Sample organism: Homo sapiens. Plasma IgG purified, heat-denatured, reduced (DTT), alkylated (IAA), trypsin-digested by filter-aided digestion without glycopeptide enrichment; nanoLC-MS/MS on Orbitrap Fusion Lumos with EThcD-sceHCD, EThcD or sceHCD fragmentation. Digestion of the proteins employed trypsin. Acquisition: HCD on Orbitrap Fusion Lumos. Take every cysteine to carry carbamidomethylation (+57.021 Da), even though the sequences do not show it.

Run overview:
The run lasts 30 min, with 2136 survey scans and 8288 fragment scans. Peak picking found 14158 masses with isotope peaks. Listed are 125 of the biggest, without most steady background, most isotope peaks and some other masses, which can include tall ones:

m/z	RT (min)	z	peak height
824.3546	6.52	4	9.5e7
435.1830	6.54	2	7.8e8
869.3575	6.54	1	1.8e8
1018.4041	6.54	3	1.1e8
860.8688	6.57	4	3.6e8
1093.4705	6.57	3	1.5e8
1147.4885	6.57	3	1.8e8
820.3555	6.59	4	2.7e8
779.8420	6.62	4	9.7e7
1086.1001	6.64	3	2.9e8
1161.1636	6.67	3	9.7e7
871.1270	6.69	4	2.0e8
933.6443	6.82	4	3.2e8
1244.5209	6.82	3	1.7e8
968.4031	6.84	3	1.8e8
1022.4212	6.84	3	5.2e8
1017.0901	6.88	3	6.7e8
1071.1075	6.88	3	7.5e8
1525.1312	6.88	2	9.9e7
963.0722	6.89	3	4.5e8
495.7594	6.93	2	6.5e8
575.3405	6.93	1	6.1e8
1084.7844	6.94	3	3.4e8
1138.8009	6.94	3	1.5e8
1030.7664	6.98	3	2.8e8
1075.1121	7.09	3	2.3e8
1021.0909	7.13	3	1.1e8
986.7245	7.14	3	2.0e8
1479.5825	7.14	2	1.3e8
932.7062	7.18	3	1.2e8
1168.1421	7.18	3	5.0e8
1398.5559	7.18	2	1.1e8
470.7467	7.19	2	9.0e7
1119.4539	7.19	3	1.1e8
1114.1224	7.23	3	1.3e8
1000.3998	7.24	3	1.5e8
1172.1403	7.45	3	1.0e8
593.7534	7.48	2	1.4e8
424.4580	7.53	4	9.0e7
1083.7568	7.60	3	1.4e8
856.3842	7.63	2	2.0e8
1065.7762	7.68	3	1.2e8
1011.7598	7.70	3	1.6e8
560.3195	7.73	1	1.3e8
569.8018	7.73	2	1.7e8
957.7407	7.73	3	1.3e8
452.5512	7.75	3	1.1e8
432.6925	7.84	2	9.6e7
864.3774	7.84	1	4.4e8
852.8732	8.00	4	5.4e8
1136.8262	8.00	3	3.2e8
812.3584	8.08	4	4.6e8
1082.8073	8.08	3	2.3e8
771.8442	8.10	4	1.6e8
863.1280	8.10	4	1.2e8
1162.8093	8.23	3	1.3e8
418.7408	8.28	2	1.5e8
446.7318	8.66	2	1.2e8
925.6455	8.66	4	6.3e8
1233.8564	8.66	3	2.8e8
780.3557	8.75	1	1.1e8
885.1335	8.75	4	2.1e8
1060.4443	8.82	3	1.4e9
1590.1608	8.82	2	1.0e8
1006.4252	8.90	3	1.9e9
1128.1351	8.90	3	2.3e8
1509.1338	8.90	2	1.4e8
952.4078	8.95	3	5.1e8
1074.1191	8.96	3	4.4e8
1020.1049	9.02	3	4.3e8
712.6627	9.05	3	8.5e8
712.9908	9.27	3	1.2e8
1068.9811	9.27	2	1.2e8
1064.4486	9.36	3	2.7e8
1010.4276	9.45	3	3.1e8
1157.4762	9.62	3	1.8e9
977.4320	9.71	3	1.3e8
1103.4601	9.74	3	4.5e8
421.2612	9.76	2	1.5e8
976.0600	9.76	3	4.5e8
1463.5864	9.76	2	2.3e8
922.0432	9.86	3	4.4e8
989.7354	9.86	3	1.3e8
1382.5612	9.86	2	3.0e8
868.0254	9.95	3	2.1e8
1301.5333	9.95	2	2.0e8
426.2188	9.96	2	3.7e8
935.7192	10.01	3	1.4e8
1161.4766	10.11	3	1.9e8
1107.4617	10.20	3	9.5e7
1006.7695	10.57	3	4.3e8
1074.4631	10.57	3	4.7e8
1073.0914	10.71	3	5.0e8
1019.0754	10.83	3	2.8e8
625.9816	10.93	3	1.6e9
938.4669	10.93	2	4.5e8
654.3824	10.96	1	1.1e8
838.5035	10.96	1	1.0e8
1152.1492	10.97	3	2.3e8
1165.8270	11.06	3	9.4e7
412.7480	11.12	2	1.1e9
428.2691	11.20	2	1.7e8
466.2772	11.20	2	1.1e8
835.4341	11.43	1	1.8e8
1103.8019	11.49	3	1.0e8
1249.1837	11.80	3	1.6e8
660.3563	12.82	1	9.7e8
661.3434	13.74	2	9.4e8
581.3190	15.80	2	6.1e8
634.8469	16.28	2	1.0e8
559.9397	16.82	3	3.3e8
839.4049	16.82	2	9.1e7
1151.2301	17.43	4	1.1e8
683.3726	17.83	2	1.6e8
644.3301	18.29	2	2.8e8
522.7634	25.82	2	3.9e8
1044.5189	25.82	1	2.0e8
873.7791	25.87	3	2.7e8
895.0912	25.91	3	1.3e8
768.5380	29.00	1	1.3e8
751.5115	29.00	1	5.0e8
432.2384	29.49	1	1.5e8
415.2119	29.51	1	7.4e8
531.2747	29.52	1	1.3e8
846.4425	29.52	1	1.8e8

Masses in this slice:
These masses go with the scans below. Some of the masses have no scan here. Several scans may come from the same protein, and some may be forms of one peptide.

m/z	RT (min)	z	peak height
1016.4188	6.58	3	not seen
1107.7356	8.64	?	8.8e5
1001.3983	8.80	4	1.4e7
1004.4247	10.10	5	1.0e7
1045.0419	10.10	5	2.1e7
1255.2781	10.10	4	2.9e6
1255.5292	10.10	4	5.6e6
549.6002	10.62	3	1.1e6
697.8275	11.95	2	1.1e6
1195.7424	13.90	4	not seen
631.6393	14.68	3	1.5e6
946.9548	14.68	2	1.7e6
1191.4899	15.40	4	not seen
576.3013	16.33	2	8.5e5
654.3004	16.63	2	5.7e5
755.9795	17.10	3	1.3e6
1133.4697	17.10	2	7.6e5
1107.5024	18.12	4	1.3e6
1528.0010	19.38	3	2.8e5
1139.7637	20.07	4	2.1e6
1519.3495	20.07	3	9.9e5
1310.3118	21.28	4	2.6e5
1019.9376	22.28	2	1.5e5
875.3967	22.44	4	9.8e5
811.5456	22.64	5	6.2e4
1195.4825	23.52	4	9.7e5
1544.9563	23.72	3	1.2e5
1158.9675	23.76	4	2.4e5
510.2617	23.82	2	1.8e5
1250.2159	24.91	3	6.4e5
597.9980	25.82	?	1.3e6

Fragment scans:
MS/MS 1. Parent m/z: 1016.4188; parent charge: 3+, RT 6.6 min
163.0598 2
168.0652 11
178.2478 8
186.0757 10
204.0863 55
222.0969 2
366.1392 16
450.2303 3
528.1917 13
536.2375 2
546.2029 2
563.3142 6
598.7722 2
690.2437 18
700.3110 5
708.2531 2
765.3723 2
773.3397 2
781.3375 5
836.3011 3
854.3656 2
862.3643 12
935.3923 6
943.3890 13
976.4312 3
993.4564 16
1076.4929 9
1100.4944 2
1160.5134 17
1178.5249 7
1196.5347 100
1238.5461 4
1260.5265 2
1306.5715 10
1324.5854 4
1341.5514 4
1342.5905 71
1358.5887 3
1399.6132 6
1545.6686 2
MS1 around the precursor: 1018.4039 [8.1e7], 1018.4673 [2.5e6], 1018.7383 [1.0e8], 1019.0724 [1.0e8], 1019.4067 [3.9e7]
Peptide: N[Glycan:HexNAc7Hex3Fuc1]NSDISSTR - 90%
Assignments: [(450.2303, "y4"), (563.3142, "y5"), (765.3723, "y7"), (168.0652, "ox HexNAc-2H2O"), (186.0757, "ox HexNAc-H2O"), (204.0863, "ox HexNAc"), (366.1392, "ox HexHexNAc"), (528.1917, "ox Hex2HexNAc"), (598.7722, "Y1++"), (700.3110, "Y2++"), (773.3397, "Y2+Fuc++"), (781.3375, "Y3++"), (862.3643, "Y4++"), (943.3890, "Y5++"), (993.4564, "Y0"), (1196.5347, "Y1"), (1342.5905, "Y1+Fuc"), (1399.6132, "Y2"), (1545.6686, "Y2+Fuc")]

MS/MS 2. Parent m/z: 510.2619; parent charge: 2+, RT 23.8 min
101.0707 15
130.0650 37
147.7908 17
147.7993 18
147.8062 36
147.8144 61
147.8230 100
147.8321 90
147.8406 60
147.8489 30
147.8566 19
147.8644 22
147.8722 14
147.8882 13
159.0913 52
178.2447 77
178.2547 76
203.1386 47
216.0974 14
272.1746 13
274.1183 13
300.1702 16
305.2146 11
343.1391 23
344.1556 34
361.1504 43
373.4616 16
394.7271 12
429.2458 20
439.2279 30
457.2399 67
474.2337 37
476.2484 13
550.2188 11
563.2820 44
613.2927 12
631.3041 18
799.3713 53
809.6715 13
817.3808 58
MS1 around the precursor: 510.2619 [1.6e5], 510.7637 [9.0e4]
Peptide: ASQGISSWLA - 99%
Assignments: [(203.1386, "y2"), (476.2484, "y4"), (563.2820, "y5"), (344.1556, "b4"), (457.2399, "b5"), (631.3041, "b7"), (817.3808, "b8"), (439.2279, "b5-H2O"), (613.2927, "b7-H2O"), (799.3713, "b8-H2O"), (429.2458, "a5"), (343.1391, "SSW-H2O internal"), (361.1504, "SSW internal"), (474.2337, "ISSW internal"), (101.0707, "Q immonium"), (159.0913, "W immonium")]

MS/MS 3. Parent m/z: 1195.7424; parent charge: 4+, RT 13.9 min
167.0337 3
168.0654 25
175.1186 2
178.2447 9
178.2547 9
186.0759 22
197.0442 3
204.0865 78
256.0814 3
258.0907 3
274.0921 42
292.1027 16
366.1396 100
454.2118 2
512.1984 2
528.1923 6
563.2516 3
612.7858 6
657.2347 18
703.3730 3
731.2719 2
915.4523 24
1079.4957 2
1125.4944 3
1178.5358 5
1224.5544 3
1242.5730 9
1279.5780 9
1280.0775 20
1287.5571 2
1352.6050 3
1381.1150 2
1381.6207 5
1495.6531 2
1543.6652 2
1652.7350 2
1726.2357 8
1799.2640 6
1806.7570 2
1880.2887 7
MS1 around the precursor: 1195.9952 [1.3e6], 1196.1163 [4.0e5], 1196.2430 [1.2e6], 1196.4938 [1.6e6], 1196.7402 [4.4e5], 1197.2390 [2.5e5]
Peptide: GLTFQQN[Glycan:HexNAc5Hex6Fuc1NeuAc1]ASSM[Oxidation]CVPDQDTAIR - 90%
Assignments: [(175.1186, "y1"), (703.3730, "y6"), (915.4523, "y8"), (1495.6531, "y13"), (168.0654, "ox HexNAc-2H2O"), (186.0759, "ox HexNAc-H2O"), (204.0865, "ox HexNAc"), (274.0921, "ox NeuAc-H2O"), (292.1027, "ox NeuAc"), (366.1396, "ox HexHexNAc"), (512.1984, "ox HexHexNAcFuc"), (528.1923, "ox Hex2HexNAc"), (657.2347, "ox HexHexNAcNeuAc"), (1279.5780, "Y1++"), (1352.6050, "Y1+Fuc++"), (1381.1150, "Y2++"), (1280.0775, "Y1++ isotope"), (1381.6207, "Y2++ isotope")]

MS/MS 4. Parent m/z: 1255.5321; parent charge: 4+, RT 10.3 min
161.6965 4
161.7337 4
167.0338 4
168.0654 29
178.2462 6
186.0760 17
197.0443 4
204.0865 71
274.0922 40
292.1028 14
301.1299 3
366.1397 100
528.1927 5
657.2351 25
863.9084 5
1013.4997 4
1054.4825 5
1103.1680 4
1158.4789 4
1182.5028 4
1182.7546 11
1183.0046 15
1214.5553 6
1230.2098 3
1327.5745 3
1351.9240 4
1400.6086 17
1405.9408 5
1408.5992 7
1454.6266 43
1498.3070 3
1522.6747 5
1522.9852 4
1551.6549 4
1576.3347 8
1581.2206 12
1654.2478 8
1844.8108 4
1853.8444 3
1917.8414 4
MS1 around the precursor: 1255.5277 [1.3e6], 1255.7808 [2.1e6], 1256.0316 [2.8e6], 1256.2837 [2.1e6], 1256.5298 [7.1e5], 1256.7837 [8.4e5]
Peptide: unassigned

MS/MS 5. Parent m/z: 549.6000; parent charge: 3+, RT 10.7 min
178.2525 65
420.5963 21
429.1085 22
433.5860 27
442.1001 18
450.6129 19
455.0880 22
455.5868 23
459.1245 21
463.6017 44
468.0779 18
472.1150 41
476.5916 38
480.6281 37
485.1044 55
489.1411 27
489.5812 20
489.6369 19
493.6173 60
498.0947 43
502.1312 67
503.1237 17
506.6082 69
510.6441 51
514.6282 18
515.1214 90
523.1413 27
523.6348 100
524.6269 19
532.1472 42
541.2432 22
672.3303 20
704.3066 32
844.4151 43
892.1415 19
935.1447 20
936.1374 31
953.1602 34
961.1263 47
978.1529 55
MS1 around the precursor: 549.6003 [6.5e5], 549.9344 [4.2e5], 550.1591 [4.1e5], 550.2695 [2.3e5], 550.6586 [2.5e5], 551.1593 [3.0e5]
Peptide: SLRAEDTAVYYCAK - 85%
Assignments: [(541.2432, "y4"), (704.3066, "y5"), (672.3303, "b6"), (844.4151, "b8")]

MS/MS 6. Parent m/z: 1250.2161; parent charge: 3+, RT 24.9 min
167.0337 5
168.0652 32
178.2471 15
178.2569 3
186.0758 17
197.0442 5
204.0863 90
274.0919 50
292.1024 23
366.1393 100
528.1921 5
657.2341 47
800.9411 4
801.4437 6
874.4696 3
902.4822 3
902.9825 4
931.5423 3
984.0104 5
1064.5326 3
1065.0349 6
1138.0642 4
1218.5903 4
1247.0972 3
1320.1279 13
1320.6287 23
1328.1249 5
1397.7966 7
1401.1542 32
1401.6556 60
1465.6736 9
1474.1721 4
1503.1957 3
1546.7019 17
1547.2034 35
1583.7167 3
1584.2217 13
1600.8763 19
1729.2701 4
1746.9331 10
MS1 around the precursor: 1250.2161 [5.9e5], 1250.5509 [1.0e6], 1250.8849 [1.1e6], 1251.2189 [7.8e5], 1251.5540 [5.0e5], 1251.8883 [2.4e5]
Peptide: no peptide assigned

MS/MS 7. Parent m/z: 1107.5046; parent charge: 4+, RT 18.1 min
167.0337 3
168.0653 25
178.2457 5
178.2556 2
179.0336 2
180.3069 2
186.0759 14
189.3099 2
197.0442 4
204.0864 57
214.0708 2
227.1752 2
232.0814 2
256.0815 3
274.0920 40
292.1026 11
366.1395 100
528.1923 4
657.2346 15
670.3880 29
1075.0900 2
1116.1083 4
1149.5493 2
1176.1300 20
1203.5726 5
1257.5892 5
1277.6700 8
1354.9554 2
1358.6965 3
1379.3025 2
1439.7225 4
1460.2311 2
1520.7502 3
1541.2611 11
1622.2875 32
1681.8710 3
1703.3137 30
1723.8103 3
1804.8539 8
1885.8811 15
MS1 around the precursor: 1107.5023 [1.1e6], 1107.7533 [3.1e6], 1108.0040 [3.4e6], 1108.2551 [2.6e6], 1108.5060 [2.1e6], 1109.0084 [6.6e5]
Peptide: no peptide assigned

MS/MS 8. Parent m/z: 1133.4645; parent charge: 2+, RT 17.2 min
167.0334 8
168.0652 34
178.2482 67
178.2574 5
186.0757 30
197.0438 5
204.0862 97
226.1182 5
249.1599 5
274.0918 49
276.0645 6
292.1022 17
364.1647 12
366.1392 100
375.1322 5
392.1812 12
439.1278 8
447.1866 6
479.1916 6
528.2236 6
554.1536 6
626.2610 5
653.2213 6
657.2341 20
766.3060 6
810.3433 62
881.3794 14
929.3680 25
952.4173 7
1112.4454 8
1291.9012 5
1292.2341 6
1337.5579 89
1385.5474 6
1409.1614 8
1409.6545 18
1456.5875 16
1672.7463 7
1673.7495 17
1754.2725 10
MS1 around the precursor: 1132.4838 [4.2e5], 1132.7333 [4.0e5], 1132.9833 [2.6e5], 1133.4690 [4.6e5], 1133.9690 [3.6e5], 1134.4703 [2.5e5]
Peptide: LYDYCDVPQCAAPSFDCGK - 99%
Assignments: [(364.1647, "y3"), (479.1916, "y4"), (626.2610, "y5"), (810.3433, "y7"), (881.3794, "y8"), (952.4173, "y9"), (1112.4454, "y10"), (1337.5579, "y12"), (392.1812, "b3"), (929.3680, "b7"), (1385.5474, "b11"), (1456.5875, "b12"), (249.1599, "a2"), (375.1322, "CDV internal"), (439.1278, "DYC internal"), (447.1866, "PSFD internal"), (528.2236, "PQCAA internal"), (554.1536, "DYCD internal")]

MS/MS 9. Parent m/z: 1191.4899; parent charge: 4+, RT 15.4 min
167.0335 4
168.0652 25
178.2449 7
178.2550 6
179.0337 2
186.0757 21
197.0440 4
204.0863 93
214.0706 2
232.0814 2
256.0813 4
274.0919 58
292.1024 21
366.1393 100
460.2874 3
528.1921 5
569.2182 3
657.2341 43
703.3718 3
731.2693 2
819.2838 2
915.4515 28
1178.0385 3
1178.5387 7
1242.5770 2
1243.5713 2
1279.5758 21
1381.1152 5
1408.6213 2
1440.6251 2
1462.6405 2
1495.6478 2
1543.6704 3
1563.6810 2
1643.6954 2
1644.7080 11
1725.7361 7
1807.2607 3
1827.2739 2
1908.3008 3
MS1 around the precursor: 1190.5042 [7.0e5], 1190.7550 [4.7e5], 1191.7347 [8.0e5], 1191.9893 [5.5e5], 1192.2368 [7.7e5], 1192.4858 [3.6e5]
Peptide: GLTFQQN[Glycan:HexNAc5Hex5NeuAc2]ASSM[Oxidation]CVPDQDTAIR - 90%
Assignments: [(460.2874, "y4"), (703.3718, "y6"), (915.4515, "y8"), (1408.6213, "y12"), (1495.6478, "y13"), (1440.6251, "b13"), (168.0652, "ox HexNAc-2H2O"), (186.0757, "ox HexNAc-H2O"), (204.0863, "ox HexNAc"), (274.0919, "ox NeuAc-H2O"), (292.1024, "ox NeuAc"), (366.1393, "ox HexHexNAc"), (528.1921, "ox Hex2HexNAc"), (657.2341, "ox HexHexNAcNeuAc"), (1178.0385, "Y0++"), (1279.5758, "Y1++"), (1381.1152, "Y2++"), (1178.5387, "Y0++ isotope")]

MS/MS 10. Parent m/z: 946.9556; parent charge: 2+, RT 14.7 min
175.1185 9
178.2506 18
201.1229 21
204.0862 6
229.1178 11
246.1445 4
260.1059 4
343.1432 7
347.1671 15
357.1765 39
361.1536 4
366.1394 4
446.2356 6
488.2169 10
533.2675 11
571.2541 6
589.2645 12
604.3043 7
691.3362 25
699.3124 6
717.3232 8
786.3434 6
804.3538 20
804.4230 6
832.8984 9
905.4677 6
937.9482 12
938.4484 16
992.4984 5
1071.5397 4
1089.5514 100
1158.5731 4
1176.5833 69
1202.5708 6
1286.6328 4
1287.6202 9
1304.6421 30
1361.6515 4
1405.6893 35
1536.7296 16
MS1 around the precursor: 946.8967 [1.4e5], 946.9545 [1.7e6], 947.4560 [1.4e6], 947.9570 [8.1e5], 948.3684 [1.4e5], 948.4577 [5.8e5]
Peptide: DIQMTQSPSTLSASVGDR - 99%
Assignments: [(175.1185, "y1"), (347.1671, "y3"), (446.2356, "y4"), (533.2675, "y5"), (604.3043, "y6"), (691.3362, "y7"), (804.4230, "y8"), (905.4677, "y9"), (992.4984, "y10"), (1089.5514, "y11"), (1176.5833, "y12"), (1304.6421, "y13"), (1405.6893, "y14"), (1536.7296, "y15"), (832.8984, "y16++"), (229.1178, "b2"), (357.1765, "b3"), (488.2169, "b4"), (589.2645, "b5"), (717.3232, "b6"), (804.3538, "b7"), (1202.5708, "b11"), (1071.5397, "y11-H2O"), (1158.5731, "y12-H2O"), (1286.6328, "y13-H2O"), (1287.6202, "y13-NH3"), (571.2541, "b5-H2O"), (699.3124, "b6-H2O"), (786.3434, "b7-H2O"), (201.1229, "a2"), (937.9482, "prec-H2O++"), (938.4484, "prec-NH3++"), (260.1059, "QM internal"), (343.1432, "QMT-H2O internal"), (361.1536, "QMT internal")]

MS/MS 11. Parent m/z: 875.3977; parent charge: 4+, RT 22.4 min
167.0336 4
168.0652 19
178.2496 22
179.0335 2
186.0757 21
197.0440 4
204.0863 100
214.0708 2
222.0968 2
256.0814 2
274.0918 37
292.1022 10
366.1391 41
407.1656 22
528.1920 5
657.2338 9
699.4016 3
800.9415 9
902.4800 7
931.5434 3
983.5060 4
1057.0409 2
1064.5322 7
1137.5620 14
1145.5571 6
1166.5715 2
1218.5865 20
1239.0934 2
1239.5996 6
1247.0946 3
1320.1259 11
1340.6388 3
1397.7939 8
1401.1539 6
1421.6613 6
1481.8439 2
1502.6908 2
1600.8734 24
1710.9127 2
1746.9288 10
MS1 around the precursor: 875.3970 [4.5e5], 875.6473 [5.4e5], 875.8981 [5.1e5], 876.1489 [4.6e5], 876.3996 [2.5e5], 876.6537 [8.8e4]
Peptide: no reliable match

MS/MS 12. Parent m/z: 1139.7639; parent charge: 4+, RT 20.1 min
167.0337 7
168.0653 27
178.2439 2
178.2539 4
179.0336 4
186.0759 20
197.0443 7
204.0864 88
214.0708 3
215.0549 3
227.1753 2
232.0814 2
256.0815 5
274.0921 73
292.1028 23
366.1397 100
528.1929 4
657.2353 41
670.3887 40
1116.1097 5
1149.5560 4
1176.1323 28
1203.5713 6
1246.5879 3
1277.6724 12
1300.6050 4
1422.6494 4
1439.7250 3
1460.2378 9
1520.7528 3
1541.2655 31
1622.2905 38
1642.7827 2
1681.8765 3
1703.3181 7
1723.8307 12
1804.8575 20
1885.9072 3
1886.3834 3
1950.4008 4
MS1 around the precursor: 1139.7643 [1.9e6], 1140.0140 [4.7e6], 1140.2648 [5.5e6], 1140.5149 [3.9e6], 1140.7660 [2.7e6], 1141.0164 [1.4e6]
Peptide: no peptide assigned

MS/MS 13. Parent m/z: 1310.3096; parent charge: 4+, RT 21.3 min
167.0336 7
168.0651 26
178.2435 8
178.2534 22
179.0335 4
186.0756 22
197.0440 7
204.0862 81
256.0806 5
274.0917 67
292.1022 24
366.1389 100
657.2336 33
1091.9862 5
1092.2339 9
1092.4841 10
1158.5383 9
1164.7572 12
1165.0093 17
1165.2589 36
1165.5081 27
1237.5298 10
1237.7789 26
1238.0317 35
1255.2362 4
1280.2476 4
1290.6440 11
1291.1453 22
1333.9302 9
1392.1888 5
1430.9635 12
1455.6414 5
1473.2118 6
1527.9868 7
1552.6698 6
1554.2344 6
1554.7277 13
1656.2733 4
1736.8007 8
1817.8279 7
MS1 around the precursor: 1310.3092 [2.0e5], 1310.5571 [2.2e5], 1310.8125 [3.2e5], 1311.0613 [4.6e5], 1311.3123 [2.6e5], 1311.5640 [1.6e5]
Peptide: none found

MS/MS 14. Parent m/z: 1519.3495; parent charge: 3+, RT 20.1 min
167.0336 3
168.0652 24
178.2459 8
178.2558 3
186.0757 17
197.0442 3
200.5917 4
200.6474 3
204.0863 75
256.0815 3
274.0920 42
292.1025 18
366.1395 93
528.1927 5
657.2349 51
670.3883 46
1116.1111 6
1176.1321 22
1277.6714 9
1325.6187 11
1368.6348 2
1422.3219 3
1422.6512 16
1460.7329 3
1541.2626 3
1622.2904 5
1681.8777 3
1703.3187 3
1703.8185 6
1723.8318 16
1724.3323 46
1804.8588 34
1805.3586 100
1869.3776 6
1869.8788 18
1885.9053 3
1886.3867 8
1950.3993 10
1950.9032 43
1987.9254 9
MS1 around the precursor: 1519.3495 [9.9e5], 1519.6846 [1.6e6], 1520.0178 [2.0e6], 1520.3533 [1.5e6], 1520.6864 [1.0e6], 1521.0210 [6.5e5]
Peptide: unidentified

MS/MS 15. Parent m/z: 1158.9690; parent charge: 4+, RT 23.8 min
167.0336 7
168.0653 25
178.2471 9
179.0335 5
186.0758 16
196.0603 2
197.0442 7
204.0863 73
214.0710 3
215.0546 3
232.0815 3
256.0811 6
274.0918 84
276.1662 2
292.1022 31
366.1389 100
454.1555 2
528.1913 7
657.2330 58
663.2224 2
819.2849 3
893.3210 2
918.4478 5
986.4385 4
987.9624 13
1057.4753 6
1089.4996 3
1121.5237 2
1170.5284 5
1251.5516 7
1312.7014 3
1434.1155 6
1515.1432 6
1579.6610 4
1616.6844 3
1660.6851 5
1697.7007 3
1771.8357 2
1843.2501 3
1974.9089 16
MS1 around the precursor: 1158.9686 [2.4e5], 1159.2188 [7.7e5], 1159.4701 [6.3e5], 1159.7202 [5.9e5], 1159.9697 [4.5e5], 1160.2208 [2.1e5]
Peptide: VCQDCPLLAPLN[Glycan:HexNAc5Hex6NeuAc3]DTR - 90%
Assignments: [(276.1662, "y2"), (663.2224, "b5"), (986.4385, "b8"), (1057.4753, "b9"), (168.0653, "ox HexNAc-2H2O"), (186.0758, "ox HexNAc-H2O"), (204.0863, "ox HexNAc"), (274.0918, "ox NeuAc-H2O"), (292.1022, "ox NeuAc"), (366.1389, "ox HexHexNAc"), (528.1913, "ox Hex2HexNAc"), (657.2330, "ox HexHexNAcNeuAc"), (987.9624, "Y1++"), (1089.4996, "Y2++"), (1170.5284, "Y3++"), (1251.5516, "Y4++"), (1771.8357, "Y0"), (1974.9089, "Y1")]

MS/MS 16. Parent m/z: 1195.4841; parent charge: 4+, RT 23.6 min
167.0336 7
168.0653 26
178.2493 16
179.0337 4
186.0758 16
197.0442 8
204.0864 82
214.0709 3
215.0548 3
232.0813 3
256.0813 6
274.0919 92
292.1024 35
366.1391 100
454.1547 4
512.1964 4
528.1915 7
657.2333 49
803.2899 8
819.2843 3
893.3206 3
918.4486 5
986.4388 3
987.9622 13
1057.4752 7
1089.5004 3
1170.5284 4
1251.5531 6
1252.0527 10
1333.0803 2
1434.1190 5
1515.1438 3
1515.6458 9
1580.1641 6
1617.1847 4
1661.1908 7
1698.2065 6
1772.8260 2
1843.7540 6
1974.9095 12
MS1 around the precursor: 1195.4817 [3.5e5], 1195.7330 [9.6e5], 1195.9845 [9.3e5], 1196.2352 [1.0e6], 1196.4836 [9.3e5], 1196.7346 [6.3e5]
Peptide: unassigned

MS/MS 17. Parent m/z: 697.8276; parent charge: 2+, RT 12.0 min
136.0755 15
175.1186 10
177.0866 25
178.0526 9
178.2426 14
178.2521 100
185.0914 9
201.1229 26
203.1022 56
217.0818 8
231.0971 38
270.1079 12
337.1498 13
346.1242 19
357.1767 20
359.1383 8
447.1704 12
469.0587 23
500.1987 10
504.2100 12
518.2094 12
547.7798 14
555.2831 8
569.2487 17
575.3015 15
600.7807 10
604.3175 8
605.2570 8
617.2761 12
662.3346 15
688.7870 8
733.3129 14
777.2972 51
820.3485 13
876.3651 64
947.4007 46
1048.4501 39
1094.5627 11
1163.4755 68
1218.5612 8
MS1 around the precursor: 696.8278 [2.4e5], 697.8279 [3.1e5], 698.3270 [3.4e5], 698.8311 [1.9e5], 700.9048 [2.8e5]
Peptide: DIQM[Oxidation]TQSPSTLSA - 99%
Assignments: [(177.0866, "y2"), (575.3015, "y6"), (662.3346, "y7"), (357.1767, "b3"), (504.2100, "b4"), (605.2570, "b5"), (733.3129, "b6"), (820.3485, "b7"), (1218.5612, "b11"), (201.1229, "a2")]

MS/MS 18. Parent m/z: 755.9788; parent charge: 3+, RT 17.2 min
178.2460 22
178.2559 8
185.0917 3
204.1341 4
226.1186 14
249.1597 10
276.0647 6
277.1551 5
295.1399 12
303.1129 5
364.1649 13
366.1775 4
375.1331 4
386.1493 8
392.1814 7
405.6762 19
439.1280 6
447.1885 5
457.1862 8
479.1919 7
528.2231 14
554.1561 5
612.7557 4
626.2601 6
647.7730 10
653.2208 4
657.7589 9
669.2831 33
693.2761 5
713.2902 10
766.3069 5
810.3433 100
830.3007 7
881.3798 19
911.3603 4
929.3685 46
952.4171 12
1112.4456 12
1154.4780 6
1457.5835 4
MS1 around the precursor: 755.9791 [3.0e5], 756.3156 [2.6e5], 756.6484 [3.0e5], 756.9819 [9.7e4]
The same neutral mass as scan 8, at another charge and at about the same time. The peaks in common include scan 8's b7, y3, y4, y5, y7, y8, y9 and y10.
Peptide: LYDYCDVPQCAAPSFDCGK - 99%
Assignments: [(204.1341, "y2"), (364.1649, "y3"), (479.1919, "y4"), (626.2601, "y5"), (713.2902, "y6"), (810.3433, "y7"), (405.6762, "y7++"), (881.3798, "y8"), (952.4171, "y9"), (1112.4456, "y10"), (669.2831, "y12++"), (277.1551, "b2"), (392.1814, "b3"), (830.3007, "b6"), (929.3685, "b7"), (1154.4780, "b9"), (911.3603, "b7-H2O"), (249.1597, "a2"), (185.0917, "PS internal"), (226.1186, "PQ internal"), (276.0647, "CD internal"), (303.1129, "CAA internal"), (375.1331, "CDV internal"), (386.1493, "PQC internal"), (439.1280, "DYC internal"), (447.1885, "PSFD internal"), (457.1862, "PQCA internal"), (528.2231, "PQCAA internal"), (554.1561, "DYCD internal")]

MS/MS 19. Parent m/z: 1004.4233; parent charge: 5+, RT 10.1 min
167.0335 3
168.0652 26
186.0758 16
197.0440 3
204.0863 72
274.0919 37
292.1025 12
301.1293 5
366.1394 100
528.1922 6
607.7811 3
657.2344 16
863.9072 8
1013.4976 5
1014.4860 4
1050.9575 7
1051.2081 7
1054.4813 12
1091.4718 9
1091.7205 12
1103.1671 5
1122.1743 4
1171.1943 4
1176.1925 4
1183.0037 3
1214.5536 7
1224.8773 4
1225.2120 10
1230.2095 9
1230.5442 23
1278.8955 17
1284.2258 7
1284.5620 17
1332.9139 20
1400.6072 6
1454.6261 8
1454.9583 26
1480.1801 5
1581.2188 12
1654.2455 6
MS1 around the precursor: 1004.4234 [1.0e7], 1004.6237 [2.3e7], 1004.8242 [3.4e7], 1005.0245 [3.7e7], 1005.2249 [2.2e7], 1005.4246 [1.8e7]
Peptide: no reliable match

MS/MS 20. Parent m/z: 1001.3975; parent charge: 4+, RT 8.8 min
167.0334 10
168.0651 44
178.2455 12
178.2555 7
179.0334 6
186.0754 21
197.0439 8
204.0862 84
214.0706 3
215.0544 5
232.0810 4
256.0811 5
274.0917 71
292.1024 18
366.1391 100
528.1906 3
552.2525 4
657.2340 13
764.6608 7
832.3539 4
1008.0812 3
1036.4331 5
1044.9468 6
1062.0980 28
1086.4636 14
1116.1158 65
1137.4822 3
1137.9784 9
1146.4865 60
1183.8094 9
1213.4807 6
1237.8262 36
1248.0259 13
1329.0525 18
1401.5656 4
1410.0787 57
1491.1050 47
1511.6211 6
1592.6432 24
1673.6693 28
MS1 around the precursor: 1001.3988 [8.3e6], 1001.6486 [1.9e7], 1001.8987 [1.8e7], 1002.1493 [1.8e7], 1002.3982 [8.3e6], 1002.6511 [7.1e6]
Peptide: no confident match

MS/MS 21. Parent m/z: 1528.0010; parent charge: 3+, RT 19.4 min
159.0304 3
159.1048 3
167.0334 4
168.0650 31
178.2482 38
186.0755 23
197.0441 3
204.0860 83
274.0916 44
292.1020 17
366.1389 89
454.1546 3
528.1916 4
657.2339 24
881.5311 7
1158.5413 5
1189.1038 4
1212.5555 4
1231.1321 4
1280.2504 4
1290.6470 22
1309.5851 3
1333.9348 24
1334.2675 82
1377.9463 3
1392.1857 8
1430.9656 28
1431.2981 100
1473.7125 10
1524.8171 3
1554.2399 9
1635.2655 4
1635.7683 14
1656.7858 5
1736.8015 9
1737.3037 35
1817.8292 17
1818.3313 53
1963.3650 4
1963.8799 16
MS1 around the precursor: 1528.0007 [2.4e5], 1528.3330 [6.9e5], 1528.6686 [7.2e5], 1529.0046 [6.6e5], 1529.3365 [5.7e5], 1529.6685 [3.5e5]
Peptide: unassigned

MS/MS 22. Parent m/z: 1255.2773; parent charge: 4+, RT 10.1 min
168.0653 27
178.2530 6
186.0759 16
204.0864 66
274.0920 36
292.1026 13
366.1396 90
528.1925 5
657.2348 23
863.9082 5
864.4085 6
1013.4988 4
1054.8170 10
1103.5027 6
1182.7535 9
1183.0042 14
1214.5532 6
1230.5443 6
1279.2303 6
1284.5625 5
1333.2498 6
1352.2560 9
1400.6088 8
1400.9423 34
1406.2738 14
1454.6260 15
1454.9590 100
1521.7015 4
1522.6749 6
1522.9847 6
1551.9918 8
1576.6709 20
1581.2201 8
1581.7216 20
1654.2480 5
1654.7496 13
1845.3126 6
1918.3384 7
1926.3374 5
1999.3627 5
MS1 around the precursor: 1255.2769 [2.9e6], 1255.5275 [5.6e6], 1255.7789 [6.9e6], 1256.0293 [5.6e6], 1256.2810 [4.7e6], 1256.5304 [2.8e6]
Peptide: not identified

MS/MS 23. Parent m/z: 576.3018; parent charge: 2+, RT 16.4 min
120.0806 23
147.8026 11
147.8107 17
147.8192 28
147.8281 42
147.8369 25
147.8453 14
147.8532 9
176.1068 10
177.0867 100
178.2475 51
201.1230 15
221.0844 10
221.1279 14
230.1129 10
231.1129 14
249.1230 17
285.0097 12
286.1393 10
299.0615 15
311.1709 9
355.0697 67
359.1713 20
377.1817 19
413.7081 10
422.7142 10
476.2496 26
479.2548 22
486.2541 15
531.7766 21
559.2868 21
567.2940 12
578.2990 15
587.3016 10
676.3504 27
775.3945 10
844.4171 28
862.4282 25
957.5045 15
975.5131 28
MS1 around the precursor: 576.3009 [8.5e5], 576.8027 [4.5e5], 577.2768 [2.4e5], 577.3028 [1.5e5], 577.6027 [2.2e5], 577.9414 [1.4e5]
Peptide: FTQVTPTSLSA - 99%
Assignments: [(177.0867, "y2"), (676.3504, "y7"), (249.1230, "b2"), (377.1817, "b3"), (476.2496, "b4"), (775.3945, "b7"), (862.4282, "b8"), (975.5131, "b9"), (231.1129, "b2-H2O"), (359.1713, "b3-H2O"), (559.2868, "b5-H2O"), (844.4171, "b8-H2O"), (957.5045, "b9-H2O"), (221.1279, "a2"), (567.2940, "prec-H2O++"), (201.1230, "VT internal"), (230.1129, "TQ internal"), (286.1393, "PTS internal"), (486.2541, "PTSLS internal"), (120.0806, "F immonium")]

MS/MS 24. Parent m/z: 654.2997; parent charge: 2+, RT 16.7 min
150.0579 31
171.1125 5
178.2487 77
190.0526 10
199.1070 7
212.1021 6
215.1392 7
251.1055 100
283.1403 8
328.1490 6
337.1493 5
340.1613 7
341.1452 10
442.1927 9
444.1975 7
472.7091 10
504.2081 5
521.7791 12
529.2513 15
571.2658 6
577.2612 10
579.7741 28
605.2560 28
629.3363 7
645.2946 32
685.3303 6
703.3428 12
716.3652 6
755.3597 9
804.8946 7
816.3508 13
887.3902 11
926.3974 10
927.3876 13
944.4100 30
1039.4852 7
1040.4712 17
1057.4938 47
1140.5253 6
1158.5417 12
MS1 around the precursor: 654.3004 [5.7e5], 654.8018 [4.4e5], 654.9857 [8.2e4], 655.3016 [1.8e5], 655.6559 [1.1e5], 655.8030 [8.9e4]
Peptide: TPENYPNAGLTM - 98%
Assignments: [(150.0579, "y1"), (251.1055, "y2"), (703.3428, "y7"), (199.1070, "b2"), (328.1490, "b3"), (442.1927, "b4"), (605.2560, "b5"), (816.3508, "b7"), (887.3902, "b8"), (944.4100, "b9"), (1057.4938, "b10"), (1158.5417, "b11"), (685.3303, "y7-H2O"), (926.3974, "b9-H2O"), (927.3876, "b9-NH3"), (1039.4852, "b10-H2O"), (1040.4712, "b10-NH3"), (1140.5253, "b11-H2O"), (171.1125, "a2"), (577.2612, "a5"), (645.2946, "prec-H2O++"), (212.1021, "PN internal"), (215.1392, "LT internal"), (283.1403, "PNA internal"), (340.1613, "PNAG internal"), (341.1452, "PEN internal"), (504.2081, "PENY internal")]

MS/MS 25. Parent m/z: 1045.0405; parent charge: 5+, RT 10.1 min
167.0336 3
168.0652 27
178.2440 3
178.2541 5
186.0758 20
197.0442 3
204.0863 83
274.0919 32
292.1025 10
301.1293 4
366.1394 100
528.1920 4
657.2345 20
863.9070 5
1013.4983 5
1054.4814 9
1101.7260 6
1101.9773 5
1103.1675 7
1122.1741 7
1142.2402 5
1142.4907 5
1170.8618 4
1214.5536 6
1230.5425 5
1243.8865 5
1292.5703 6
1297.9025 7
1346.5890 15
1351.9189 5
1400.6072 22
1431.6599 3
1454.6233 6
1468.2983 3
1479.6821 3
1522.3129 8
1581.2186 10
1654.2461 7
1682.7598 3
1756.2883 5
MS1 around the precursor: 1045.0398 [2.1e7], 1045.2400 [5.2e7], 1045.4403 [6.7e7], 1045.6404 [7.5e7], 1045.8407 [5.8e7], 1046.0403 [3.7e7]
Peptide: none found

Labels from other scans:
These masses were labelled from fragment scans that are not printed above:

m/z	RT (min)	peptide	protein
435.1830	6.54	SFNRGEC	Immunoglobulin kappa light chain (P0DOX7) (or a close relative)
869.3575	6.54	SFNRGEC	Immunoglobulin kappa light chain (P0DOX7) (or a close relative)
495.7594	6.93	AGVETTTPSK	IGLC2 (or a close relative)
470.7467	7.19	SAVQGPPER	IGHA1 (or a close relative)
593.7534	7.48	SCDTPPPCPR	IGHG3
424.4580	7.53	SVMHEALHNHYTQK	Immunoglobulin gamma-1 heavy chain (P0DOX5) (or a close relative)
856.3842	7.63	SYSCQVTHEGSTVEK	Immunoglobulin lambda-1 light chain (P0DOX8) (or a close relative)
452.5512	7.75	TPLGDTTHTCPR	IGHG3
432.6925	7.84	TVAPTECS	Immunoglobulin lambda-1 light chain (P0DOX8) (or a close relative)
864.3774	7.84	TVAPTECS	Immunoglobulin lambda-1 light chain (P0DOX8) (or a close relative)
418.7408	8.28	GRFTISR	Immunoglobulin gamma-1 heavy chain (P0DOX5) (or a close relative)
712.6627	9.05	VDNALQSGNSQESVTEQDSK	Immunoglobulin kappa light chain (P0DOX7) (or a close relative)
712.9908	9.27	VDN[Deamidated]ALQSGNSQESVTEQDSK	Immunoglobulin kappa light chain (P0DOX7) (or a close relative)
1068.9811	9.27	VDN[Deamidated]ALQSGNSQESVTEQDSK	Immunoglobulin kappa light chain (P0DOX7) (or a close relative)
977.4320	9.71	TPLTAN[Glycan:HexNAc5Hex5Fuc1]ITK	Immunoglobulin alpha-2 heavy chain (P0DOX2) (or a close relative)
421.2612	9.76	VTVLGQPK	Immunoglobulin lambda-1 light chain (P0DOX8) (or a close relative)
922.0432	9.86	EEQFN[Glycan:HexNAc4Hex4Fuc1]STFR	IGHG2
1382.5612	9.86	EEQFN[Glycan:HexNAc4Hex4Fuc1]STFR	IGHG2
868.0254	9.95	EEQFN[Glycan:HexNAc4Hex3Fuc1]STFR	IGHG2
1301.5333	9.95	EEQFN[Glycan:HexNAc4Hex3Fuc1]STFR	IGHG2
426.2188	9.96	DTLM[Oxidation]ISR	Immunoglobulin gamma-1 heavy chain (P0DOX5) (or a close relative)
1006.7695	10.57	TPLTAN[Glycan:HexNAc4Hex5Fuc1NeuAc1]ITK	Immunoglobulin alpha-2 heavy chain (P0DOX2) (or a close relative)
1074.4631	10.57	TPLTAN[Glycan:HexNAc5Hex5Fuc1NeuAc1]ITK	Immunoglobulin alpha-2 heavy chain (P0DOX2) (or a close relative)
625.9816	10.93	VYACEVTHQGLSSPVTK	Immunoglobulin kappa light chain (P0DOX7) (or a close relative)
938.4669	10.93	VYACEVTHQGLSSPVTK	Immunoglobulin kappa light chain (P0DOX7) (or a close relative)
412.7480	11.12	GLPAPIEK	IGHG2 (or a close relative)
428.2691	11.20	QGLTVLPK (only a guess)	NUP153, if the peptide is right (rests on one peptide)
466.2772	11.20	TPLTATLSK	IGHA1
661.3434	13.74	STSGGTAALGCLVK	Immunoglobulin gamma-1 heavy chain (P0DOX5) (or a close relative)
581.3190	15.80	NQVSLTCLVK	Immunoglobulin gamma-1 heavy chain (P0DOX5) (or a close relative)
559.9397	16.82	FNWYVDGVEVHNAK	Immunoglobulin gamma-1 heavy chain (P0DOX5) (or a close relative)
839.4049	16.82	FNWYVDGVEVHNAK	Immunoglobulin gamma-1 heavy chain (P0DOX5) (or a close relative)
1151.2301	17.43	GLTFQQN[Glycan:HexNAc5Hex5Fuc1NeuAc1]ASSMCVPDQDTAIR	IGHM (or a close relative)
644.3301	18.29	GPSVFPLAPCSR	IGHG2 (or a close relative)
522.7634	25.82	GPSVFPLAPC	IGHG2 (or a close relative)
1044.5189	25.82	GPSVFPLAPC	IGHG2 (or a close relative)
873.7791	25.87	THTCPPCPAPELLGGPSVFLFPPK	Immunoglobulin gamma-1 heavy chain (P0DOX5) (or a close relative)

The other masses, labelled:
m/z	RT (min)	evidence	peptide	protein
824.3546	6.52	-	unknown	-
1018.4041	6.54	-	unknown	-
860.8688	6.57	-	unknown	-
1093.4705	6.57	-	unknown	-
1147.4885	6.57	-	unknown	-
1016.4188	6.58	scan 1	N[Glycan:HexNAc7Hex3Fuc1]NSDISSTR	IGHM
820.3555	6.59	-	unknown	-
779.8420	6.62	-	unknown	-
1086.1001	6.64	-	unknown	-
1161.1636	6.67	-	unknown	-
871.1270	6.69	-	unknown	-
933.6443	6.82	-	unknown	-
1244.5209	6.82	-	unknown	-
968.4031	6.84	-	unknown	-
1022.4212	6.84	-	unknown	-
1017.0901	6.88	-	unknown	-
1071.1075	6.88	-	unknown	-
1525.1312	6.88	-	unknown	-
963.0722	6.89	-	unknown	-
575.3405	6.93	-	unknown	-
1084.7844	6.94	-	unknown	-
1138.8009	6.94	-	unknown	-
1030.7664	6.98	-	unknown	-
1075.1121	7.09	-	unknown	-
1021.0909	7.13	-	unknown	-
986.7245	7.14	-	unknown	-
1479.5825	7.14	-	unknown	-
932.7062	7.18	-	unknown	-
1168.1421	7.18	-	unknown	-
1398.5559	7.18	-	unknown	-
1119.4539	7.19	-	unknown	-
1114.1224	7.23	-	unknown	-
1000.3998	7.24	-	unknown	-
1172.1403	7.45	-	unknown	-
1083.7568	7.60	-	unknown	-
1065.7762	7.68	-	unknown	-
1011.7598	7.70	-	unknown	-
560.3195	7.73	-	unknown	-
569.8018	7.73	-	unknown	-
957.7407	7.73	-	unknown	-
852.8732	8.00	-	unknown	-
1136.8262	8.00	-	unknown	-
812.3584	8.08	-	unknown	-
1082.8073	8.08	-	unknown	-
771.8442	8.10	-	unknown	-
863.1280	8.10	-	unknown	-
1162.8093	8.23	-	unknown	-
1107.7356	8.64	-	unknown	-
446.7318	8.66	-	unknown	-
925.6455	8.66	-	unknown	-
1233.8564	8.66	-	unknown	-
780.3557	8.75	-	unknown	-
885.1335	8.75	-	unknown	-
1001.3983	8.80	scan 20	unknown	-
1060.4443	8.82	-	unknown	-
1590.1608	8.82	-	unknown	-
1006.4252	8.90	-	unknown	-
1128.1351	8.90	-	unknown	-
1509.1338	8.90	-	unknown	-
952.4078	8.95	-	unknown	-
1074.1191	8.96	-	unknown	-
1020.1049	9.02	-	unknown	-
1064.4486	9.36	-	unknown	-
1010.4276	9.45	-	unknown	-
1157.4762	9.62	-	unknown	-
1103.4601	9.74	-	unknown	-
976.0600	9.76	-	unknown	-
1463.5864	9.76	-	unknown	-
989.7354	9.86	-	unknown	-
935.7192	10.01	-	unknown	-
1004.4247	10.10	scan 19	unknown	-
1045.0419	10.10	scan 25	unknown	-
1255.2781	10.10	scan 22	unknown	-
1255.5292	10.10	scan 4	unknown	-
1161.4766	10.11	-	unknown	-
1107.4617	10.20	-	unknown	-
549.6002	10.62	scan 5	SLRAEDTAVYYCAK	IGHV3-23 (or a close relative)
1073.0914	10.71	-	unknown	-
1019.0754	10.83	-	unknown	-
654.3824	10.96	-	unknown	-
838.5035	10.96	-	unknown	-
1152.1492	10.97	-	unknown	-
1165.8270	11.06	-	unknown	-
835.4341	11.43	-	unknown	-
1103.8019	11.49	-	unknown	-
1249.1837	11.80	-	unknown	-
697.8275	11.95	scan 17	DIQM[Oxidation]TQSPSTLSA	Immunoglobulin kappa light chain (P0DOX7) (or a close relative)
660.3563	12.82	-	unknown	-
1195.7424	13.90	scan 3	GLTFQQN[Glycan:HexNAc5Hex6Fuc1NeuAc1]ASSM[Oxidation]CVPDQDTAIR	IGHM (or a close relative)
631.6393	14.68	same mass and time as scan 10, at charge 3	DIQMTQSPSTLSASVGDR	Immunoglobulin kappa light chain (P0DOX7) (or a close relative)
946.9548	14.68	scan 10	DIQMTQSPSTLSASVGDR	Immunoglobulin kappa light chain (P0DOX7) (or a close relative)
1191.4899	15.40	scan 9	GLTFQQN[Glycan:HexNAc5Hex5NeuAc2]ASSM[Oxidation]CVPDQDTAIR	IGHM (or a close relative)
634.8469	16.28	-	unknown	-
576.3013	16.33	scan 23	FTQVTPTSLSA	FN1
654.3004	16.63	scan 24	TPENYPNAGLTM	PLG
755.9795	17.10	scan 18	LYDYCDVPQCAAPSFDCGK	PLG
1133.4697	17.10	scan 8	LYDYCDVPQCAAPSFDCGK	PLG
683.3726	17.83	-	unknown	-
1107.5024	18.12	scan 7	unknown	-
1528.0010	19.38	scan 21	unknown	-
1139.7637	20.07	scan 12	unknown	-
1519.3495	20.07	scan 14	unknown	-
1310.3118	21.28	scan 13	unknown	-
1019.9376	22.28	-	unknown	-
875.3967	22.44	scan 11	unknown	-
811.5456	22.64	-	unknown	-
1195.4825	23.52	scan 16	unknown	-
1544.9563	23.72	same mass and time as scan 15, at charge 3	VCQDCPLLAPLN[Glycan:HexNAc5Hex6NeuAc3]DTR	AHSG
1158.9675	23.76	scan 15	VCQDCPLLAPLN[Glycan:HexNAc5Hex6NeuAc3]DTR	AHSG
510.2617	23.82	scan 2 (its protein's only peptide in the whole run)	ASQGISSWLA	IGKV1D-16 (or a close relative) (rests on one peptide)
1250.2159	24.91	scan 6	unknown	-
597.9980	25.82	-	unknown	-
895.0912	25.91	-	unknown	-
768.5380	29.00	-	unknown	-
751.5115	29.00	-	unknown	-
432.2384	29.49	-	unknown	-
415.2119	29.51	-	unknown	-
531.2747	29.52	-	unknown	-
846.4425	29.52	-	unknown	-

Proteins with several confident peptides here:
- Scans 1, 3 and 9: 2 peptides of Immunoglobulin heavy constant mu (IGHM, P01871). These scans cover residues 46-54 and 203-223 of its 474 residues. 1 of the peptides could also come from a close relative.
- Scans 8, 18 and 24: 2 peptides of Plasminogen (PLG, P00747). These scans cover residues 412-423 and 551-569 of its 810 residues.
- Scans 10 and 17: 2 peptides of Immunoglobulin kappa light chain (P0DOX7). These scans cover residues 1-18 of its 214 residues. Each could also come from a close relative.